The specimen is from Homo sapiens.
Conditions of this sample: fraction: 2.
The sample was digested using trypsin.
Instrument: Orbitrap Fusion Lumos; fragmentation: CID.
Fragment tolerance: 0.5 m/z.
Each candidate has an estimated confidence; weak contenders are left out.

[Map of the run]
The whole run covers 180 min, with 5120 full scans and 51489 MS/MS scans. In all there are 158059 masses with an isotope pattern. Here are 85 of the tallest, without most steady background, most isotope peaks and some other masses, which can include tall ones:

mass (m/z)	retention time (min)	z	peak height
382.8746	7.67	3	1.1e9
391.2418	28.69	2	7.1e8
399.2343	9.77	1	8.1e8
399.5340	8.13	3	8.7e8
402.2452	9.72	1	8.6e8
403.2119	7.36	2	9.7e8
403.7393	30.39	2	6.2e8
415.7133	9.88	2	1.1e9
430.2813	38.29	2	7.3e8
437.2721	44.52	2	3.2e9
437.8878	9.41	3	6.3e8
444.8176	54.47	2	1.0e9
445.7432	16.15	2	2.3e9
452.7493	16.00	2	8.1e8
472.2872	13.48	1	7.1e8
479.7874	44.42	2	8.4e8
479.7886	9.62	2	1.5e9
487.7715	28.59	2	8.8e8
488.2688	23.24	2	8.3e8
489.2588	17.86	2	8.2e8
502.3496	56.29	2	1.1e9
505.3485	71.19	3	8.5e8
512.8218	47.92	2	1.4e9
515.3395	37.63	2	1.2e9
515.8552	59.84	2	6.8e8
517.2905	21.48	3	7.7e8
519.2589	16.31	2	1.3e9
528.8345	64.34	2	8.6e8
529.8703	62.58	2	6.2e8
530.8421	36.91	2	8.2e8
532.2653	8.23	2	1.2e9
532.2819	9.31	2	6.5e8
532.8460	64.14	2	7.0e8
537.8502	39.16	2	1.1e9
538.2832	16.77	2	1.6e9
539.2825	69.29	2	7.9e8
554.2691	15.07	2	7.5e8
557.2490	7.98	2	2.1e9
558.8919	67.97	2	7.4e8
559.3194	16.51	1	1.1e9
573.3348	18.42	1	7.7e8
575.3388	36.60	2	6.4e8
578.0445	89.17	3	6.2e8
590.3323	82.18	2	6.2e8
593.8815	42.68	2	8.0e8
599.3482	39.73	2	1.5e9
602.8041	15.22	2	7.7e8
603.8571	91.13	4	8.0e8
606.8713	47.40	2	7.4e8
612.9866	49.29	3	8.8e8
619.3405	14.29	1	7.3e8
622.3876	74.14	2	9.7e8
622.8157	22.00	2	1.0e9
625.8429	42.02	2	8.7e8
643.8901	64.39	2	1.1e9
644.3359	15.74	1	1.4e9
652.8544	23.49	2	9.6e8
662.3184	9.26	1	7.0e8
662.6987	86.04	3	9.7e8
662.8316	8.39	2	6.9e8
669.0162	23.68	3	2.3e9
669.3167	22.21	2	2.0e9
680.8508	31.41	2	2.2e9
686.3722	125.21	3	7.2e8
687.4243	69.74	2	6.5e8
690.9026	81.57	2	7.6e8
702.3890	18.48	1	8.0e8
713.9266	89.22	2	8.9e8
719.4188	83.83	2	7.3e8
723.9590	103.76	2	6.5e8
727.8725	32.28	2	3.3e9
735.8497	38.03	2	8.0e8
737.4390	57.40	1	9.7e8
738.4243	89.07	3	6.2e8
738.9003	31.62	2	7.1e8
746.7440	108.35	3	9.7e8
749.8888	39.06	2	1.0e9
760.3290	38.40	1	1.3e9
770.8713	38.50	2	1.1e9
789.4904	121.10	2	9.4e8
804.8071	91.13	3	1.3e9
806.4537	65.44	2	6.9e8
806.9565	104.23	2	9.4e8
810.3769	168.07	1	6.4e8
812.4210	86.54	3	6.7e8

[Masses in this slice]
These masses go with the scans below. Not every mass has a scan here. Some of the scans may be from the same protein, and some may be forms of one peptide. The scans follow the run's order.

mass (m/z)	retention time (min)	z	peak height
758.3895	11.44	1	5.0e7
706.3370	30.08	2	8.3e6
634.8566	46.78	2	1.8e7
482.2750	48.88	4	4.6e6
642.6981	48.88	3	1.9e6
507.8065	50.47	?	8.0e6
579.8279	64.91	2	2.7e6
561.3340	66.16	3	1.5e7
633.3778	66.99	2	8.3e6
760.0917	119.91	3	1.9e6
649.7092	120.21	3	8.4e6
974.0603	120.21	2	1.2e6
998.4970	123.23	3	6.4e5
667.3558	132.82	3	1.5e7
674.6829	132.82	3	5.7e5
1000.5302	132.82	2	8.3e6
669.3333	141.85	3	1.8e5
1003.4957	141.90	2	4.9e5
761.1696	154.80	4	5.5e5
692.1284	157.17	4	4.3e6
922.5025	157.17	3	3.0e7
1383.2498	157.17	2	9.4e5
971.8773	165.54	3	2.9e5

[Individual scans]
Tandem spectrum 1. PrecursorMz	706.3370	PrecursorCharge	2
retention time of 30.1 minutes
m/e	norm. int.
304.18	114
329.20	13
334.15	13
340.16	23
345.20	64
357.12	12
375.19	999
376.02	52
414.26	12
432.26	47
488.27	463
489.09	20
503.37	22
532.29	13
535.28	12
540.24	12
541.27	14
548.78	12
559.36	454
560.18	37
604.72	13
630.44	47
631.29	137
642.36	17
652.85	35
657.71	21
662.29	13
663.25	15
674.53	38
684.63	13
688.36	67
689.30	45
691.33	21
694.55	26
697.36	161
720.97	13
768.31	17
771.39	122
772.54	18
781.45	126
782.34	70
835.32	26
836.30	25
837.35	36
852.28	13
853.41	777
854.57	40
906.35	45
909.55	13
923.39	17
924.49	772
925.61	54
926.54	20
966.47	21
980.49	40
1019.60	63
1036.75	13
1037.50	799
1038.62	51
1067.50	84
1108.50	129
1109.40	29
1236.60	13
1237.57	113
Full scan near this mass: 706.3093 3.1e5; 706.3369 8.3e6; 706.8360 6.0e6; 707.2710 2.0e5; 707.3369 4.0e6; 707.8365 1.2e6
Assigned peaks:
304.18: y2
375.19: y3
488.27: y4
559.36: y5
630.44: y6
781.45: y7
980.49: y9
1067.50: y10
345.20: b1
432.26: b2
503.37: b3
631.29: b4
782.34: b5
853.41: b6
924.49: b7
1037.50: b8
1108.50: b9
1237.57: b10
835.32: b6-H2O
906.35: b7-H2O
1019.60: b8-H2O
697.36: p-H2O²⁺
376.02: y3 isotope
489.09: y4 isotope
560.18: y5 isotope
854.57: b6 isotope
925.61: b7 isotope
1038.62: b8 isotope
1109.40: b9 isotope
Ranking: {"[TMT6plex]-DSAQC[Trioxidation]AAIAER": "probable"}
From: NudC domain-containing protein 1 (NUDCD1, Q96RS6)

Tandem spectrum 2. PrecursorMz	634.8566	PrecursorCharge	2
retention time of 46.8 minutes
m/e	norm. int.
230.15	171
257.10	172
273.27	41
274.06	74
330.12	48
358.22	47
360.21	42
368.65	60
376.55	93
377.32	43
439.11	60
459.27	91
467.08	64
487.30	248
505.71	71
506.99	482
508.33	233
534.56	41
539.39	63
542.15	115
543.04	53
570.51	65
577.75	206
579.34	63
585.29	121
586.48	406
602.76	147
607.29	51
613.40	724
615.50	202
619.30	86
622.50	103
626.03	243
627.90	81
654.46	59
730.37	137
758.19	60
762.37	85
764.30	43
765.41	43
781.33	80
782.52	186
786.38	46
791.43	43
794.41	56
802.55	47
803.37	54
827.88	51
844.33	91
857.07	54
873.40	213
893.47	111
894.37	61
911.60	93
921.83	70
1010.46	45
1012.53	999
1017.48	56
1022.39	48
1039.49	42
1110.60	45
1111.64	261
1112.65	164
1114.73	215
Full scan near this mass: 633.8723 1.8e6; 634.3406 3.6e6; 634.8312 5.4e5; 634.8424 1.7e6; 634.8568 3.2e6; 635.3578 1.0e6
Assigned peaks:
376.55: y1
911.60: y6
893.47: b7
619.30: y3-NH3
615.50: b5-H2O
273.27: a1
487.30: b3-H2O or y2-H2O
626.03: p-H2O²⁺
894.37: b7 isotope
Ranking: {"[TMT6plex]-AGFGAMEK[TMT6plex]": "probable"}
From: Histone acetyltransferase type B catalytic subunit (HAT1, O14929)

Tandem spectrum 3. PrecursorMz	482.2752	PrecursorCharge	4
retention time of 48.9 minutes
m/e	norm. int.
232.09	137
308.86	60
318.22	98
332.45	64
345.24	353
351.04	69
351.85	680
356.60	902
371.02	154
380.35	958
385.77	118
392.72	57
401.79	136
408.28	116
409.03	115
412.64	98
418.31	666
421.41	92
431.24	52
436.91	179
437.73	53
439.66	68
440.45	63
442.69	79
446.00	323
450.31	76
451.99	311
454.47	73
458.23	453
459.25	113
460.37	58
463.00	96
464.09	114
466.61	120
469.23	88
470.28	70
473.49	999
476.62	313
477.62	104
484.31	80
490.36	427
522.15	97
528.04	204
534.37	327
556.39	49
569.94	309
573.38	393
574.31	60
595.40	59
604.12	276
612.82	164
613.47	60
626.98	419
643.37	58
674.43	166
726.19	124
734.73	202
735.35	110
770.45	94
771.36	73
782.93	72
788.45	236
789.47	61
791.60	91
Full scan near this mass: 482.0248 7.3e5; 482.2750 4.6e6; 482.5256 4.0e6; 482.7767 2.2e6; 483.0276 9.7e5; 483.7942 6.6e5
Assigned peaks:
232.09: y2
345.24: y3
458.23: y4
573.38: y5
788.45: y7
612.82: y11²⁺
351.85: b2²⁺
408.28: b3²⁺
534.37: b5²⁺
569.94: b6²⁺
380.35: b6³⁺
626.98: b7²⁺
418.31: b7³⁺
451.99: b8³⁺
490.36: b9³⁺
791.60: b10²⁺
770.45: y7-H2O
385.77: y7-H2O²⁺
421.41: y8-H2O²⁺
674.43: y6 or a2
459.25: y4 isotope
574.31: y5 isotope
789.47: y7 isotope
Ranking: {"[TMT6plex]-K[TMT6plex]DLHDANTDLIGR": "confident"}
From: Monocarboxylate transporter 1 (SLC16A1, P53985)

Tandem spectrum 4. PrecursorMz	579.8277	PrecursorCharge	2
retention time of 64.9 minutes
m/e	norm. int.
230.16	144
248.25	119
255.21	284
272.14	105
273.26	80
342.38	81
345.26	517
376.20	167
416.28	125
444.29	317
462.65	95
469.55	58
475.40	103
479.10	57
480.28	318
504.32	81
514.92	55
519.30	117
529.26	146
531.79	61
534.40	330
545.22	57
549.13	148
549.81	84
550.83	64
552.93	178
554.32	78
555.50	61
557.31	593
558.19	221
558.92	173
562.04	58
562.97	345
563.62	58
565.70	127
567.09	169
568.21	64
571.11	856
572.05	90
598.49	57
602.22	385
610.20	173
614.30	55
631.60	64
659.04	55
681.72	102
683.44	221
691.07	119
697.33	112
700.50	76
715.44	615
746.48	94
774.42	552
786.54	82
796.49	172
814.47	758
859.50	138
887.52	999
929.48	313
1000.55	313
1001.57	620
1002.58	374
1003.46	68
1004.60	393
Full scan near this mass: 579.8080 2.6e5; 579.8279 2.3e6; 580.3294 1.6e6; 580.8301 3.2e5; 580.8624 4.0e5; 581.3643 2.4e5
Assigned peaks:
272.14: y2
545.22: y4
602.22: y5
715.44: y6
814.47: y7
345.26: b1
444.29: b2
557.31: b3
614.30: b4
774.42: b5
887.52: b6
255.21: y2-NH3
796.49: y7-H2O
416.28: a2
529.26: a3
859.50: a6
571.11: p-H2O²⁺
558.19: b3 isotope
Ranking: {"[TMT6plex]-DVIGC[Carbamidomethyl]LPR": "confident"}
From: Arf-GAP with Rho-GAP domain, ANK repeat and PH domain-containing protein 3 (ARAP3, Q8WWN8)

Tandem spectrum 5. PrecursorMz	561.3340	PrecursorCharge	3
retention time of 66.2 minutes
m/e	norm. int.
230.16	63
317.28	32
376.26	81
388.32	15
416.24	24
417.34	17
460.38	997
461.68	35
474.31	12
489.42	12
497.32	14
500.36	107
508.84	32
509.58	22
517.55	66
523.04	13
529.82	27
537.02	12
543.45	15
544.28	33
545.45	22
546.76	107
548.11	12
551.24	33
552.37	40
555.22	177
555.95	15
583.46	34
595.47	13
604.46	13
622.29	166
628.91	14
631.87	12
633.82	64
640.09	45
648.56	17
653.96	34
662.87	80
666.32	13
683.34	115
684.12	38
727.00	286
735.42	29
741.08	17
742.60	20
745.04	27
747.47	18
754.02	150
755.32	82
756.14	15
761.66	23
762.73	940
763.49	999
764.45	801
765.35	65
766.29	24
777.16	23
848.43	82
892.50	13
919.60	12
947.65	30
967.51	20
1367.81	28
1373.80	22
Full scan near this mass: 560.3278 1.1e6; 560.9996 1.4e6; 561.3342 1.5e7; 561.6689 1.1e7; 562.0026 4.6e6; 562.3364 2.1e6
Assigned peaks:
376.26: y1
460.38: y3²⁺
583.46: y5²⁺
633.82: y6²⁺
683.34: y7²⁺
317.28: b1
416.24: b2
517.55: b3
763.49: b5
653.96: b7²⁺
500.36: b3-NH3
Ranking: {"[TMT6plex]-SVTMDK[TMT6plex]WK[TMT6plex]": "confident"}
From: ADP-ribosylation factor GTPase-activating protein 1 (ARFGAP1, Q8N6T3)

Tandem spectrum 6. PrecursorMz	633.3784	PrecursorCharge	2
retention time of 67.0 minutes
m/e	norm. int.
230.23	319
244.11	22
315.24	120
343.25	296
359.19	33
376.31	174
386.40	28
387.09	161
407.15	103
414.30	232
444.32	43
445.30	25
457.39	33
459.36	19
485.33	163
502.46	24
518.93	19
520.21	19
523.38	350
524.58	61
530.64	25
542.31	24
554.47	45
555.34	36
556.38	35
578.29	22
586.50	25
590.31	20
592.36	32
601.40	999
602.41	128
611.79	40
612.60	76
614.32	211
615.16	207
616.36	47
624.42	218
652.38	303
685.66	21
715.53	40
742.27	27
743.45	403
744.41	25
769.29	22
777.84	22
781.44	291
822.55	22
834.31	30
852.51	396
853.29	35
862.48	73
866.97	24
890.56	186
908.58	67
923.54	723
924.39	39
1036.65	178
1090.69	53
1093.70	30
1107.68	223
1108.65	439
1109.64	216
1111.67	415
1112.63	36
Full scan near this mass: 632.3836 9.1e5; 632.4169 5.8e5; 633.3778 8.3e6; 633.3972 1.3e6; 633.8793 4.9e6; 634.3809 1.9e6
Assigned peaks:
376.31: y1
523.38: y2
652.38: y3
781.44: y4
852.51: y5
923.54: y6
343.25: b1
414.30: b2
485.33: b3
614.32: b4
743.45: b5
890.56: b6
359.19: y1-NH3
315.24: a1
386.40: a2
457.39: a3
715.53: a5
862.48: a6
624.42: p-H2O²⁺
744.41: b5 isotope
924.39: y6 isotope
Ranking: {"[TMT6plex]-LAAEEFK[TMT6plex]": "possible", "[TMT6plex]-IAAEEFK[TMT6plex]": "unlikely"}
From: Citron Rho-interacting kinase (CIT, O14578) (or a close relative)

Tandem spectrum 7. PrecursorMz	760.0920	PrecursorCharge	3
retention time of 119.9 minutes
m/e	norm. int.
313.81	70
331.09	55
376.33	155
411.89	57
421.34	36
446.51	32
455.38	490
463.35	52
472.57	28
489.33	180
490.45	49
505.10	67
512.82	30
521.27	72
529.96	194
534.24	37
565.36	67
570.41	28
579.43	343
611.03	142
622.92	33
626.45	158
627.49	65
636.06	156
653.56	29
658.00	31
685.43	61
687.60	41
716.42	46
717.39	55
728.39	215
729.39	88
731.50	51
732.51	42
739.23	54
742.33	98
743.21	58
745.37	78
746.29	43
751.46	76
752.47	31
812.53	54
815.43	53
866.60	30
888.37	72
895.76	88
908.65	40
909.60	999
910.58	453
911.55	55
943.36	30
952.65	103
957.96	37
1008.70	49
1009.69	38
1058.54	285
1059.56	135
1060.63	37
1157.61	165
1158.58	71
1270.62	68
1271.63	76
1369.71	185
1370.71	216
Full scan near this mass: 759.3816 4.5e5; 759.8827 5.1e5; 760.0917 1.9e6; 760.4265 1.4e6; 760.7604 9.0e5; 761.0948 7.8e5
Assigned peaks:
376.33: y1
489.33: y2
626.45: y3
313.81: y3²⁺
812.53: y4
909.60: y5
455.38: y5²⁺
1008.70: y6
611.03: y8²⁺
565.36: b3
728.39: b4
815.43: b5
1058.54: b7
529.96: b7²⁺
1157.61: b8
579.43: b8²⁺
1270.62: b9
636.06: b9²⁺
1369.71: b10
685.43: b10²⁺
895.76: b13²⁺
570.41: b8-H2O²⁺
490.45: y2 isotope
627.49: y3 isotope
729.39: b4 isotope
910.58: y5 isotope
1009.69: y6 isotope
1059.56: b7 isotope
1158.58: b8 isotope
Ranking: {"[TMT6plex]-TSFYSQDVLVPWHLK[TMT6plex]": "confident"}
From: tRNA (carboxymethyluridine(34)-5-O)-methyltransferase ALKBH8 (ALKBH8, Q96BT7)

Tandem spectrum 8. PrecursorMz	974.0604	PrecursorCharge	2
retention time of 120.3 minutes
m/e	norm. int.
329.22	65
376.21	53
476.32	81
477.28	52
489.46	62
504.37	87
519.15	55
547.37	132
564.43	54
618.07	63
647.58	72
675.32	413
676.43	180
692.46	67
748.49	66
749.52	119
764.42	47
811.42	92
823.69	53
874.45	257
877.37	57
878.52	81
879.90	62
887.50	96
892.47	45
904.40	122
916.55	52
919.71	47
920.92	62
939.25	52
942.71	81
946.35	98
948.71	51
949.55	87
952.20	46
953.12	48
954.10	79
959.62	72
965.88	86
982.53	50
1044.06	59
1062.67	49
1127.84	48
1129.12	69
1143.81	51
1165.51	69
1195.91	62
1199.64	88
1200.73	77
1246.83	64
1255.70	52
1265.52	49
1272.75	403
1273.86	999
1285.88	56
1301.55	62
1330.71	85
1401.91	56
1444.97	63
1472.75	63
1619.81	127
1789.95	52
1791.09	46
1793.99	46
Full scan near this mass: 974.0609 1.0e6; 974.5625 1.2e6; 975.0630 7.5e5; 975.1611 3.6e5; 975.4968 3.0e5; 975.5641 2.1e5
Assigned peaks:
376.21: y1
504.37: y2
748.49: y4
877.37: y5
1272.75: y9
329.22: b1
476.32: b2
547.37: b3
675.32: b4
1199.64: b9
1330.71: b10
1255.70: y9-NH3
982.53: b7-NH3
965.88: p-NH3²⁺
676.43: b4 isotope
1200.73: b9 isotope
Ranking: {"[TMT6plex]-VFAQPNLAEMIQK[TMT6plex]": "confident"}
From: Sphingomyelin phosphodiesterase 4 (SMPD4, Q9NXE4)

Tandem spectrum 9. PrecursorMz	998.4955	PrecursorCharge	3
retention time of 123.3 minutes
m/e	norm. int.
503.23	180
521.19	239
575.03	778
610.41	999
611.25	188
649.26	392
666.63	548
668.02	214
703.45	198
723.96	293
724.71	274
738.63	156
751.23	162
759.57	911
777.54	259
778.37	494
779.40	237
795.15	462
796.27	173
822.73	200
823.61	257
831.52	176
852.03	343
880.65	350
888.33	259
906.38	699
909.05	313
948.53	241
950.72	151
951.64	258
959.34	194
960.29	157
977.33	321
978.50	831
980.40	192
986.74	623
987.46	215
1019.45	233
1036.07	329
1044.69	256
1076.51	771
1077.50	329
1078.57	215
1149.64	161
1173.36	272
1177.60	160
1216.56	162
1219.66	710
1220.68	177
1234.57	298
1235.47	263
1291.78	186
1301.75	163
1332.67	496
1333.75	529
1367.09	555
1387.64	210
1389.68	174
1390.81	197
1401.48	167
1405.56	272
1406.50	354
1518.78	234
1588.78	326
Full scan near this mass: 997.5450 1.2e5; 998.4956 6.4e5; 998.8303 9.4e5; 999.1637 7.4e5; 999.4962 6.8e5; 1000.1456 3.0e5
Assigned peaks:
521.19: y4
649.26: y5
778.37: y6
906.38: y7
1019.45: y8
1076.51: y9
1177.60: y10
1234.57: y11
1405.56: y14
703.45: y14²⁺
831.52: y18²⁺
777.54: b5
1219.66: b9
1332.67: b10
1389.68: b11
723.96: b12²⁺
1588.78: b14
795.15: b14²⁺
823.61: b15²⁺
852.03: b16²⁺
880.65: b17²⁺
909.05: b18²⁺
1044.69: b21²⁺
1173.36: b23²⁺
1367.09: b26²⁺
503.23: y4-H2O
1216.56: y11-H2O
1387.64: y14-H2O
888.33: y7-H2O or y19²⁺
959.34: b19²⁺ or y21²⁺
779.40: y6 isotope
1220.68: b9 isotope
1235.47: y11 isotope
Ranking: {"[TMT6plex]-LDFTAWNAAIGGAAGGGGTGLQEQQMSR": "confident"}
From: Arf-GAP with Rho-GAP domain, ANK repeat and PH domain-containing protein 3 (ARAP3, Q8WWN8)

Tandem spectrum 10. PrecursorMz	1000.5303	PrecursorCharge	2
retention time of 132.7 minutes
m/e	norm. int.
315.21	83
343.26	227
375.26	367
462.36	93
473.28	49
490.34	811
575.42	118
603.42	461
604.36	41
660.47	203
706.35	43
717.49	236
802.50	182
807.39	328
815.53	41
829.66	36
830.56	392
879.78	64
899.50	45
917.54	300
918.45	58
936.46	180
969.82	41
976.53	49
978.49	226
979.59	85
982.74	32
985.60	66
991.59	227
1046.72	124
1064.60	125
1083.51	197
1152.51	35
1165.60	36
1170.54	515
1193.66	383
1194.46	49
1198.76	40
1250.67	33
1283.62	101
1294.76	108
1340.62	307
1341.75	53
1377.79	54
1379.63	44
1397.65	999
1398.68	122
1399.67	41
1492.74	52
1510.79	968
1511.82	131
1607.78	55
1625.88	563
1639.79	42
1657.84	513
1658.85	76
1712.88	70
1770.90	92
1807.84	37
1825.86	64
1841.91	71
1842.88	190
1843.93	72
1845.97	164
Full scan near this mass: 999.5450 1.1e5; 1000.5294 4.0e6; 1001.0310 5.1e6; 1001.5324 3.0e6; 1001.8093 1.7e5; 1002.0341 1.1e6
Assigned peaks:
375.26: y3
706.35: y6
807.39: y7
936.46: y8
1083.51: y9
1170.54: y10
1283.62: y11
1340.62: y12
1397.65: y13
1510.79: y14
1657.84: y15
829.66: y15²⁺
343.26: b1
603.42: b3
660.47: b4
717.49: b5
830.56: b6
917.54: b7
1064.60: b8
1193.66: b9
1294.76: b10
1625.88: b13
1712.88: b14
1825.86: b15
1152.51: y10-H2O
1379.63: y13-H2O
1639.79: y15-H2O
899.50: b7-H2O
1046.72: b8-H2O
1377.79: b11-H2O
1607.78: b13-H2O
1807.84: b15-H2O
315.21: a1
462.36: a2
575.42: a3
802.50: a6
1165.60: a9
490.34: b2 or y4
991.59: p-H2O²⁺
604.36: b3 isotope
1194.46: b9 isotope
1341.75: y12 isotope
1398.68: y13 isotope
1511.82: y14 isotope
1658.85: y15 isotope
Ranking: {"[TMT6plex]-LFIGGLSFETTDDSLR": "confident"}
From: Isoform 2 of Heterogeneous nuclear ribonucleoprotein A3 (HNRNPA3, P51991-2) (or a close relative)

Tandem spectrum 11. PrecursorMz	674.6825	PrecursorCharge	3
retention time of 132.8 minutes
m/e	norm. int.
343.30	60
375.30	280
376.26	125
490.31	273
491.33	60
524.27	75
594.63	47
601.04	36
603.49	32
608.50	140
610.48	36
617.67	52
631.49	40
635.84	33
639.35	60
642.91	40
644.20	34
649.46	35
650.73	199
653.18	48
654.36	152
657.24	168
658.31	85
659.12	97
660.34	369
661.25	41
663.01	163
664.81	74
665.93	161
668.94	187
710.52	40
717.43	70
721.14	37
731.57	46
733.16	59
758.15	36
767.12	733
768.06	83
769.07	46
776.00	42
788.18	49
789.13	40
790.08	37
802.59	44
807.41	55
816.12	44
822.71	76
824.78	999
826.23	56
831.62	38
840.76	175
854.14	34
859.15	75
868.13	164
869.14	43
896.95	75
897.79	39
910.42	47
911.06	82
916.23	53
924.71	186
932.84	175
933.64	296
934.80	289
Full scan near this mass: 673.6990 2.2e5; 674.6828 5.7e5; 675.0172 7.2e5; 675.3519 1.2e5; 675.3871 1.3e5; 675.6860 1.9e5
Assigned peaks:
375.30: y3
807.41: y7
710.52: y13²⁺
840.76: y15²⁺
343.30: b1
603.49: b3
660.34: b4
717.43: b5
608.50: b9²⁺
659.12: b10²⁺
824.78: b13²⁺
868.13: b14²⁺
924.71: b15²⁺
490.31: y4 or b2
767.12: y14²⁺ or b12²⁺
668.94: p-H2O³⁺
661.25: b4 isotope
Ranking: {"[TMT6plex]-LFIGGLSFETTDDSLR with a sodium ion in place of a proton (+21.982 Da) (unlocalised)": "possible"}
From: Isoform 2 of Heterogeneous nuclear ribonucleoprotein A3 (HNRNPA3, P51991-2) (or a close relative), if the peptide is right

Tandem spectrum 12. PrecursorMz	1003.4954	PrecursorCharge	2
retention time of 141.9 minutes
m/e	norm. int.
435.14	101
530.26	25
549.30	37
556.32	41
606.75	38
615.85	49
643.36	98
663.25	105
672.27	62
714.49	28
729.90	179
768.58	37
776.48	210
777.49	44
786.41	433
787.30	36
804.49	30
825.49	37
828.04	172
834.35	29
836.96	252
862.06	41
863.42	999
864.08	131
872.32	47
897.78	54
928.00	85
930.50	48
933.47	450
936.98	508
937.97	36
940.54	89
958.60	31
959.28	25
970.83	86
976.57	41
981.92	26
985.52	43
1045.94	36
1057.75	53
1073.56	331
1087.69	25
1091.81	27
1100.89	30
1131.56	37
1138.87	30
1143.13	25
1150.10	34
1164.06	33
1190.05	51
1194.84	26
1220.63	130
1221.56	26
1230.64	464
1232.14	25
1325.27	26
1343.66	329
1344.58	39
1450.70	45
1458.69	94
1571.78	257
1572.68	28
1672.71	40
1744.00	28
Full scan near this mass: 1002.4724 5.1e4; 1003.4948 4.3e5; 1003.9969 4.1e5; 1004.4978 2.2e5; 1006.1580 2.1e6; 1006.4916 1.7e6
Assigned peaks:
435.14: y4
663.25: y6
776.48: y7
976.57: y9
1073.56: y10
1220.63: y11
1450.70: y13
556.32: b2
786.41: b4
933.47: b5
1131.56: b7
1230.64: b8
1343.66: b9
1458.69: b10
1571.78: b11
1744.00: b13
530.26: y5-H2O
958.60: y9-H2O
777.49: y7 isotope
787.30: b4 isotope
1221.56: y11 isotope
1344.58: b9 isotope
1572.68: b11 isotope
Ranking: {"[TMT6plex]-YYTEFPTVLDITAED": "confident"}
From: Histone acetyltransferase type B catalytic subunit (HAT1, O14929)

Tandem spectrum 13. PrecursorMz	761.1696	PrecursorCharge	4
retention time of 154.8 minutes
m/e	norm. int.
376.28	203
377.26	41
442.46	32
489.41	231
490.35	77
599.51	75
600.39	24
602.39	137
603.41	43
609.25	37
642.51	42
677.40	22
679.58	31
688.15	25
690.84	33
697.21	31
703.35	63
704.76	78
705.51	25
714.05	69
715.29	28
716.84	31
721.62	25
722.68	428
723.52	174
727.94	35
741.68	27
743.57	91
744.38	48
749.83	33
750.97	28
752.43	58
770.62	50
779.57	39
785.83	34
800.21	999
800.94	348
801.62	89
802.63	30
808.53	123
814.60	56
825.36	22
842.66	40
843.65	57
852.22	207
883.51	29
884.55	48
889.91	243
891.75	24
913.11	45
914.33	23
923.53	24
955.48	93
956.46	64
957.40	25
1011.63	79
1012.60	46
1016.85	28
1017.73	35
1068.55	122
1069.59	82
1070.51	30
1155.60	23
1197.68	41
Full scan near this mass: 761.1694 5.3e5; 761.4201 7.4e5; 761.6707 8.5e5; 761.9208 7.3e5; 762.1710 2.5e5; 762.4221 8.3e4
Assigned peaks:
376.28: y1
489.41: y2
602.39: y3
722.68: y11²⁺
883.51: b6
1011.63: b7
1197.68: b8
743.57: b10²⁺
800.21: b11²⁺
752.43: b5-H2O
377.26: y1 isotope
490.35: y2 isotope
603.41: y3 isotope
1012.60: b7 isotope
Ranking: {"[TMT6plex]-VLEQALQWC[Carbamidomethyl]QLPEPC[Carbamidomethyl]SASLLLK[TMT6plex]": "confident"}
From: Arf-GAP with Rho-GAP domain, ANK repeat and PH domain-containing protein 3 (ARAP3, Q8WWN8)

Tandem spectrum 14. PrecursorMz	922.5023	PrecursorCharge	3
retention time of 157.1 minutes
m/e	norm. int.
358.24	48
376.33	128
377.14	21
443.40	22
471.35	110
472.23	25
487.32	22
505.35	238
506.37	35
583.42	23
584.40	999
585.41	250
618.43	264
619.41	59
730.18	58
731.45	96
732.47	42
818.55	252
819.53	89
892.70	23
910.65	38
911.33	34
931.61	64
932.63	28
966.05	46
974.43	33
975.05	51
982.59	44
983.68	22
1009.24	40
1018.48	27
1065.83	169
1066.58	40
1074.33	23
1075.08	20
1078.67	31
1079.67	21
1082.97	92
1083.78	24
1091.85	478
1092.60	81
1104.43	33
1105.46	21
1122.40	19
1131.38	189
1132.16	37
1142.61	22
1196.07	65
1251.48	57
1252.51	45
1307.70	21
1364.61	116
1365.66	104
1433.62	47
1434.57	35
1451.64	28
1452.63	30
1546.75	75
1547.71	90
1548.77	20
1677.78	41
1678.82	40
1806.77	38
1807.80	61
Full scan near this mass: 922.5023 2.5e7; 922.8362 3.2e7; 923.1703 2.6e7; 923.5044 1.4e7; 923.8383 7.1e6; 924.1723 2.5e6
Assigned peaks:
376.33: y1
505.35: y2
618.43: y3
731.45: y4
818.55: y5
931.61: y6
1078.67: y7
1307.70: y9
892.70: y13²⁺
1091.85: y17²⁺
471.35: b2
584.40: b3
982.59: b7
1142.61: b8
974.43: b15²⁺
1131.38: b18²⁺
487.32: y2-H2O
1065.83: b17-H2O²⁺
443.40: a2
1082.97: y17-H2O²⁺ or y17-NH3²⁺
377.14: y1 isotope
472.23: b2 isotope
506.37: y2 isotope
585.41: b3 isotope
619.41: y3 isotope
732.47: y4 isotope
819.53: y5 isotope
932.63: y6 isotope
983.68: b7 isotope
1079.67: y7 isotope
Ranking: {"[TMT6plex]-QIIPPGFC[Carbamidomethyl]TNTNDFLSLLEK[TMT6plex]": "confident"}
From: Histone acetyltransferase type B catalytic subunit (HAT1, O14929)

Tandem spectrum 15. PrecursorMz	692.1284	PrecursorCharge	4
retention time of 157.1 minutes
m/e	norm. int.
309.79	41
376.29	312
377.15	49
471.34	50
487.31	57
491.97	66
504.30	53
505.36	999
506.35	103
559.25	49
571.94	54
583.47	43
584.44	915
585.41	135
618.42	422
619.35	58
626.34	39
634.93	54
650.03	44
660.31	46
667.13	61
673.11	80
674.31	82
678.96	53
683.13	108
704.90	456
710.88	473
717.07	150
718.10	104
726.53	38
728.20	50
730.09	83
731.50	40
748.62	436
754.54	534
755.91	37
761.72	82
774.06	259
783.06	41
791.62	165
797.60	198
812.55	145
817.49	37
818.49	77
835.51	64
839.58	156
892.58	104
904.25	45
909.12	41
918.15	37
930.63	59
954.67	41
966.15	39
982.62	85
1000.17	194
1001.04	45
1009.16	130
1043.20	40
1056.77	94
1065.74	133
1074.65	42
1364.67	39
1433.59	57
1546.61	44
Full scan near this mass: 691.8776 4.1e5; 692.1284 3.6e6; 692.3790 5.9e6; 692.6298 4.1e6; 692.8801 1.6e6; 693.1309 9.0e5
Same neutral mass as scan 14, at another charge and at about the same time. Recurring here: that scan's b2, b3, b7, y1, y2, y3, y4 and y13²⁺.
Assigned peaks:
376.29: y1
505.36: y2
618.42: y3
309.79: y3²⁺
731.50: y4
704.90: y10²⁺
761.72: y11²⁺
812.55: y12²⁺
892.58: y13²⁺
1043.20: y16²⁺
471.34: b2
584.44: b3
835.51: b6
982.62: b7
730.09: b11²⁺
918.15: b14²⁺
1074.65: b17²⁺
487.31: y2-H2O
817.49: b6-H2O
909.12: b14-H2O²⁺
1009.16: b16-H2O²⁺
1065.74: b17-H2O²⁺
954.67: a7
377.15: y1 isotope
506.35: y2 isotope
585.41: b3 isotope
619.35: y3 isotope
Ranking: {"[TMT6plex]-QIIPPGFC[Carbamidomethyl]TNTNDFLSLLEK[TMT6plex]": "confident"}
From: Histone acetyltransferase type B catalytic subunit (HAT1, O14929)

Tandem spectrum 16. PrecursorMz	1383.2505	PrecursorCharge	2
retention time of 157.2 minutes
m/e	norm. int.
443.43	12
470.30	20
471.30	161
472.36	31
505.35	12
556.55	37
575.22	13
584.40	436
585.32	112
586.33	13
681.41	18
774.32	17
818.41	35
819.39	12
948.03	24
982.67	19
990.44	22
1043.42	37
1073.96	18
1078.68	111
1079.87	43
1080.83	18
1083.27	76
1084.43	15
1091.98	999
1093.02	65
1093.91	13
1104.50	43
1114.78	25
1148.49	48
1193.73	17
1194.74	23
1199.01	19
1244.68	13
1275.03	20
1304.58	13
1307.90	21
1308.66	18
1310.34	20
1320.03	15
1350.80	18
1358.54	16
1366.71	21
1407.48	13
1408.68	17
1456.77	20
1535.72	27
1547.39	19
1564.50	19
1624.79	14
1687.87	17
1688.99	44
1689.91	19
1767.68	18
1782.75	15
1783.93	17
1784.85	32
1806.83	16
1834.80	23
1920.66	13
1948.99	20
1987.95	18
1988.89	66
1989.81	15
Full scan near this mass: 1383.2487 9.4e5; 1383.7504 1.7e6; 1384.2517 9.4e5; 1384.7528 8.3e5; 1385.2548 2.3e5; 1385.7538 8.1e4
The same neutral mass as scan 14, in a different charge state and at about the same time. Shared peaks include scan 14's b2, b3, y7, y9 and y17²⁺.
Assigned peaks:
1078.68: y7
1307.90: y9
1043.42: y16²⁺
1091.98: y17²⁺
1148.49: y18²⁺
471.30: b2
584.40: b3
1834.80: b14
556.55: a3
1114.78: a8
472.36: b2 isotope
585.32: b3 isotope
1079.87: y7 isotope
Ranking: {"[TMT6plex]-QIIPPGFC[Carbamidomethyl]TNTNDFLSLLEK[TMT6plex]": "confident"}
From: Histone acetyltransferase type B catalytic subunit (HAT1, O14929)

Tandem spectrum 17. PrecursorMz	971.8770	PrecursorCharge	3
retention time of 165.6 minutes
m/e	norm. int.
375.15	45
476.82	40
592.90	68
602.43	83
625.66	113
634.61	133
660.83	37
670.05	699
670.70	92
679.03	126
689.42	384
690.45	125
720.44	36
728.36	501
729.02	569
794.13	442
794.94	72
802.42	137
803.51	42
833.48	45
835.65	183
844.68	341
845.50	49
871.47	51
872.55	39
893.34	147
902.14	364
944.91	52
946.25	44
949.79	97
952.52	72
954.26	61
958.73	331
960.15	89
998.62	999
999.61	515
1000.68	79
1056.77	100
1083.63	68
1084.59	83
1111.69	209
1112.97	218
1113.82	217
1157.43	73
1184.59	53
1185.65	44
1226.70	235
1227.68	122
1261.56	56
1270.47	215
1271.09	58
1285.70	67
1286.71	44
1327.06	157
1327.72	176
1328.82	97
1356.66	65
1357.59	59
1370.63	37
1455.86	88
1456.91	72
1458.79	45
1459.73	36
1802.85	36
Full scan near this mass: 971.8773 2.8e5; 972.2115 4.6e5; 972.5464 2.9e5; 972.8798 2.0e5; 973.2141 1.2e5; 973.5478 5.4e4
Assigned peaks:
375.15: y3
602.43: y5
689.42: y6
802.42: y7
998.62: y9
1111.69: y10
1226.70: y11
1327.72: y12
1458.79: y13
871.47: b7
1083.63: b9
1285.70: b11
1356.66: b12
679.03: b12²⁺
1455.86: b13
728.36: b13²⁺
794.13: b14²⁺
844.68: b15²⁺
1802.85: b16
902.14: b16²⁺
958.73: b17²⁺
1056.77: b19²⁺
1112.97: b20²⁺
1270.47: b23²⁺
1327.06: b24²⁺
952.52: b8-H2O
835.65: b15-H2O²⁺
949.79: b17-H2O²⁺
690.45: y6 isotope
803.51: y7 isotope
999.61: y9 isotope
1227.68: y11 isotope
1286.71: b11 isotope
1328.82: y12 isotope
1357.59: b12 isotope
1456.91: b13 isotope
1459.73: y13 isotope
Ranking: {"[TMT6plex]-AVEGPSTVLTTAVMTDLPVISNILSR": "confident"}
From: Protein MON2 homolog (MON2, Q7Z3U7)

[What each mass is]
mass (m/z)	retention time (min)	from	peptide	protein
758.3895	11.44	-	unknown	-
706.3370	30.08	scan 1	[TMT6plex]-DSAQC[Trioxidation]AAIAER	NUDCD1
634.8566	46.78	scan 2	[TMT6plex]-AGFGAMEK[TMT6plex]	HAT1
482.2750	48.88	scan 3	[TMT6plex]-K[TMT6plex]DLHDANTDLIGR	SLC16A1
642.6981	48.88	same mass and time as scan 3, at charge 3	[TMT6plex]-K[TMT6plex]DLHDANTDLIGR	SLC16A1
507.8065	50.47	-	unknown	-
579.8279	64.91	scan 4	[TMT6plex]-DVIGC[Carbamidomethyl]LPR	ARAP3
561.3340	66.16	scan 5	[TMT6plex]-SVTMDK[TMT6plex]WK[TMT6plex]	ARFGAP1
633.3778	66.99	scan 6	[TMT6plex]-LAAEEFK[TMT6plex] (I or L uncertain)	CIT (or a close relative)
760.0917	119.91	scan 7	[TMT6plex]-TSFYSQDVLVPWHLK[TMT6plex]	ALKBH8
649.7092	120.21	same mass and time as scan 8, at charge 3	[TMT6plex]-VFAQPNLAEMIQK[TMT6plex]	SMPD4
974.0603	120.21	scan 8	[TMT6plex]-VFAQPNLAEMIQK[TMT6plex]	SMPD4
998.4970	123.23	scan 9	[TMT6plex]-LDFTAWNAAIGGAAGGGGTGLQEQQMSR	ARAP3
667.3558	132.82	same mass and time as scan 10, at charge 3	[TMT6plex]-LFIGGLSFETTDDSLR	HNRNPA3 (or a close relative)
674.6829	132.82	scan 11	[TMT6plex]-LFIGGLSFETTDDSLR with a sodium ion in place of a proton (+21.982 Da) (unlocalised) (only a guess)	HNRNPA3 (or a close relative), if the peptide is right
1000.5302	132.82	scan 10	[TMT6plex]-LFIGGLSFETTDDSLR	HNRNPA3 (or a close relative)
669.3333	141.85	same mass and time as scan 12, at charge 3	[TMT6plex]-YYTEFPTVLDITAED	HAT1
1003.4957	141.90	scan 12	[TMT6plex]-YYTEFPTVLDITAED	HAT1
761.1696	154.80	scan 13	[TMT6plex]-VLEQALQWC[Carbamidomethyl]QLPEPC[Carbamidomethyl]SASLLLK[TMT6plex]	ARAP3
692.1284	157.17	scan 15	[TMT6plex]-QIIPPGFC[Carbamidomethyl]TNTNDFLSLLEK[TMT6plex]	HAT1
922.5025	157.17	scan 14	[TMT6plex]-QIIPPGFC[Carbamidomethyl]TNTNDFLSLLEK[TMT6plex]	HAT1
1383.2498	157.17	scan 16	[TMT6plex]-QIIPPGFC[Carbamidomethyl]TNTNDFLSLLEK[TMT6plex]	HAT1
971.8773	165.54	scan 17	[TMT6plex]-AVEGPSTVLTTAVMTDLPVISNILSR	MON2

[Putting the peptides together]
- Scans 2, 12, 14, 15 and 16: 3 peptides of Histone acetyltransferase type B catalytic subunit (HAT1, O14929). These scans cover residues 2-9, 113-132 and 263-277 of its 419 residues.
- Scans 4, 9 and 13: 3 peptides of Arf-GAP with Rho-GAP domain, ANK repeat and PH domain-containing protein 3 (ARAP3, Q8WWN8). These scans cover residues 889-916, 1018-1025 and 1185-1206 of its 1544 residues.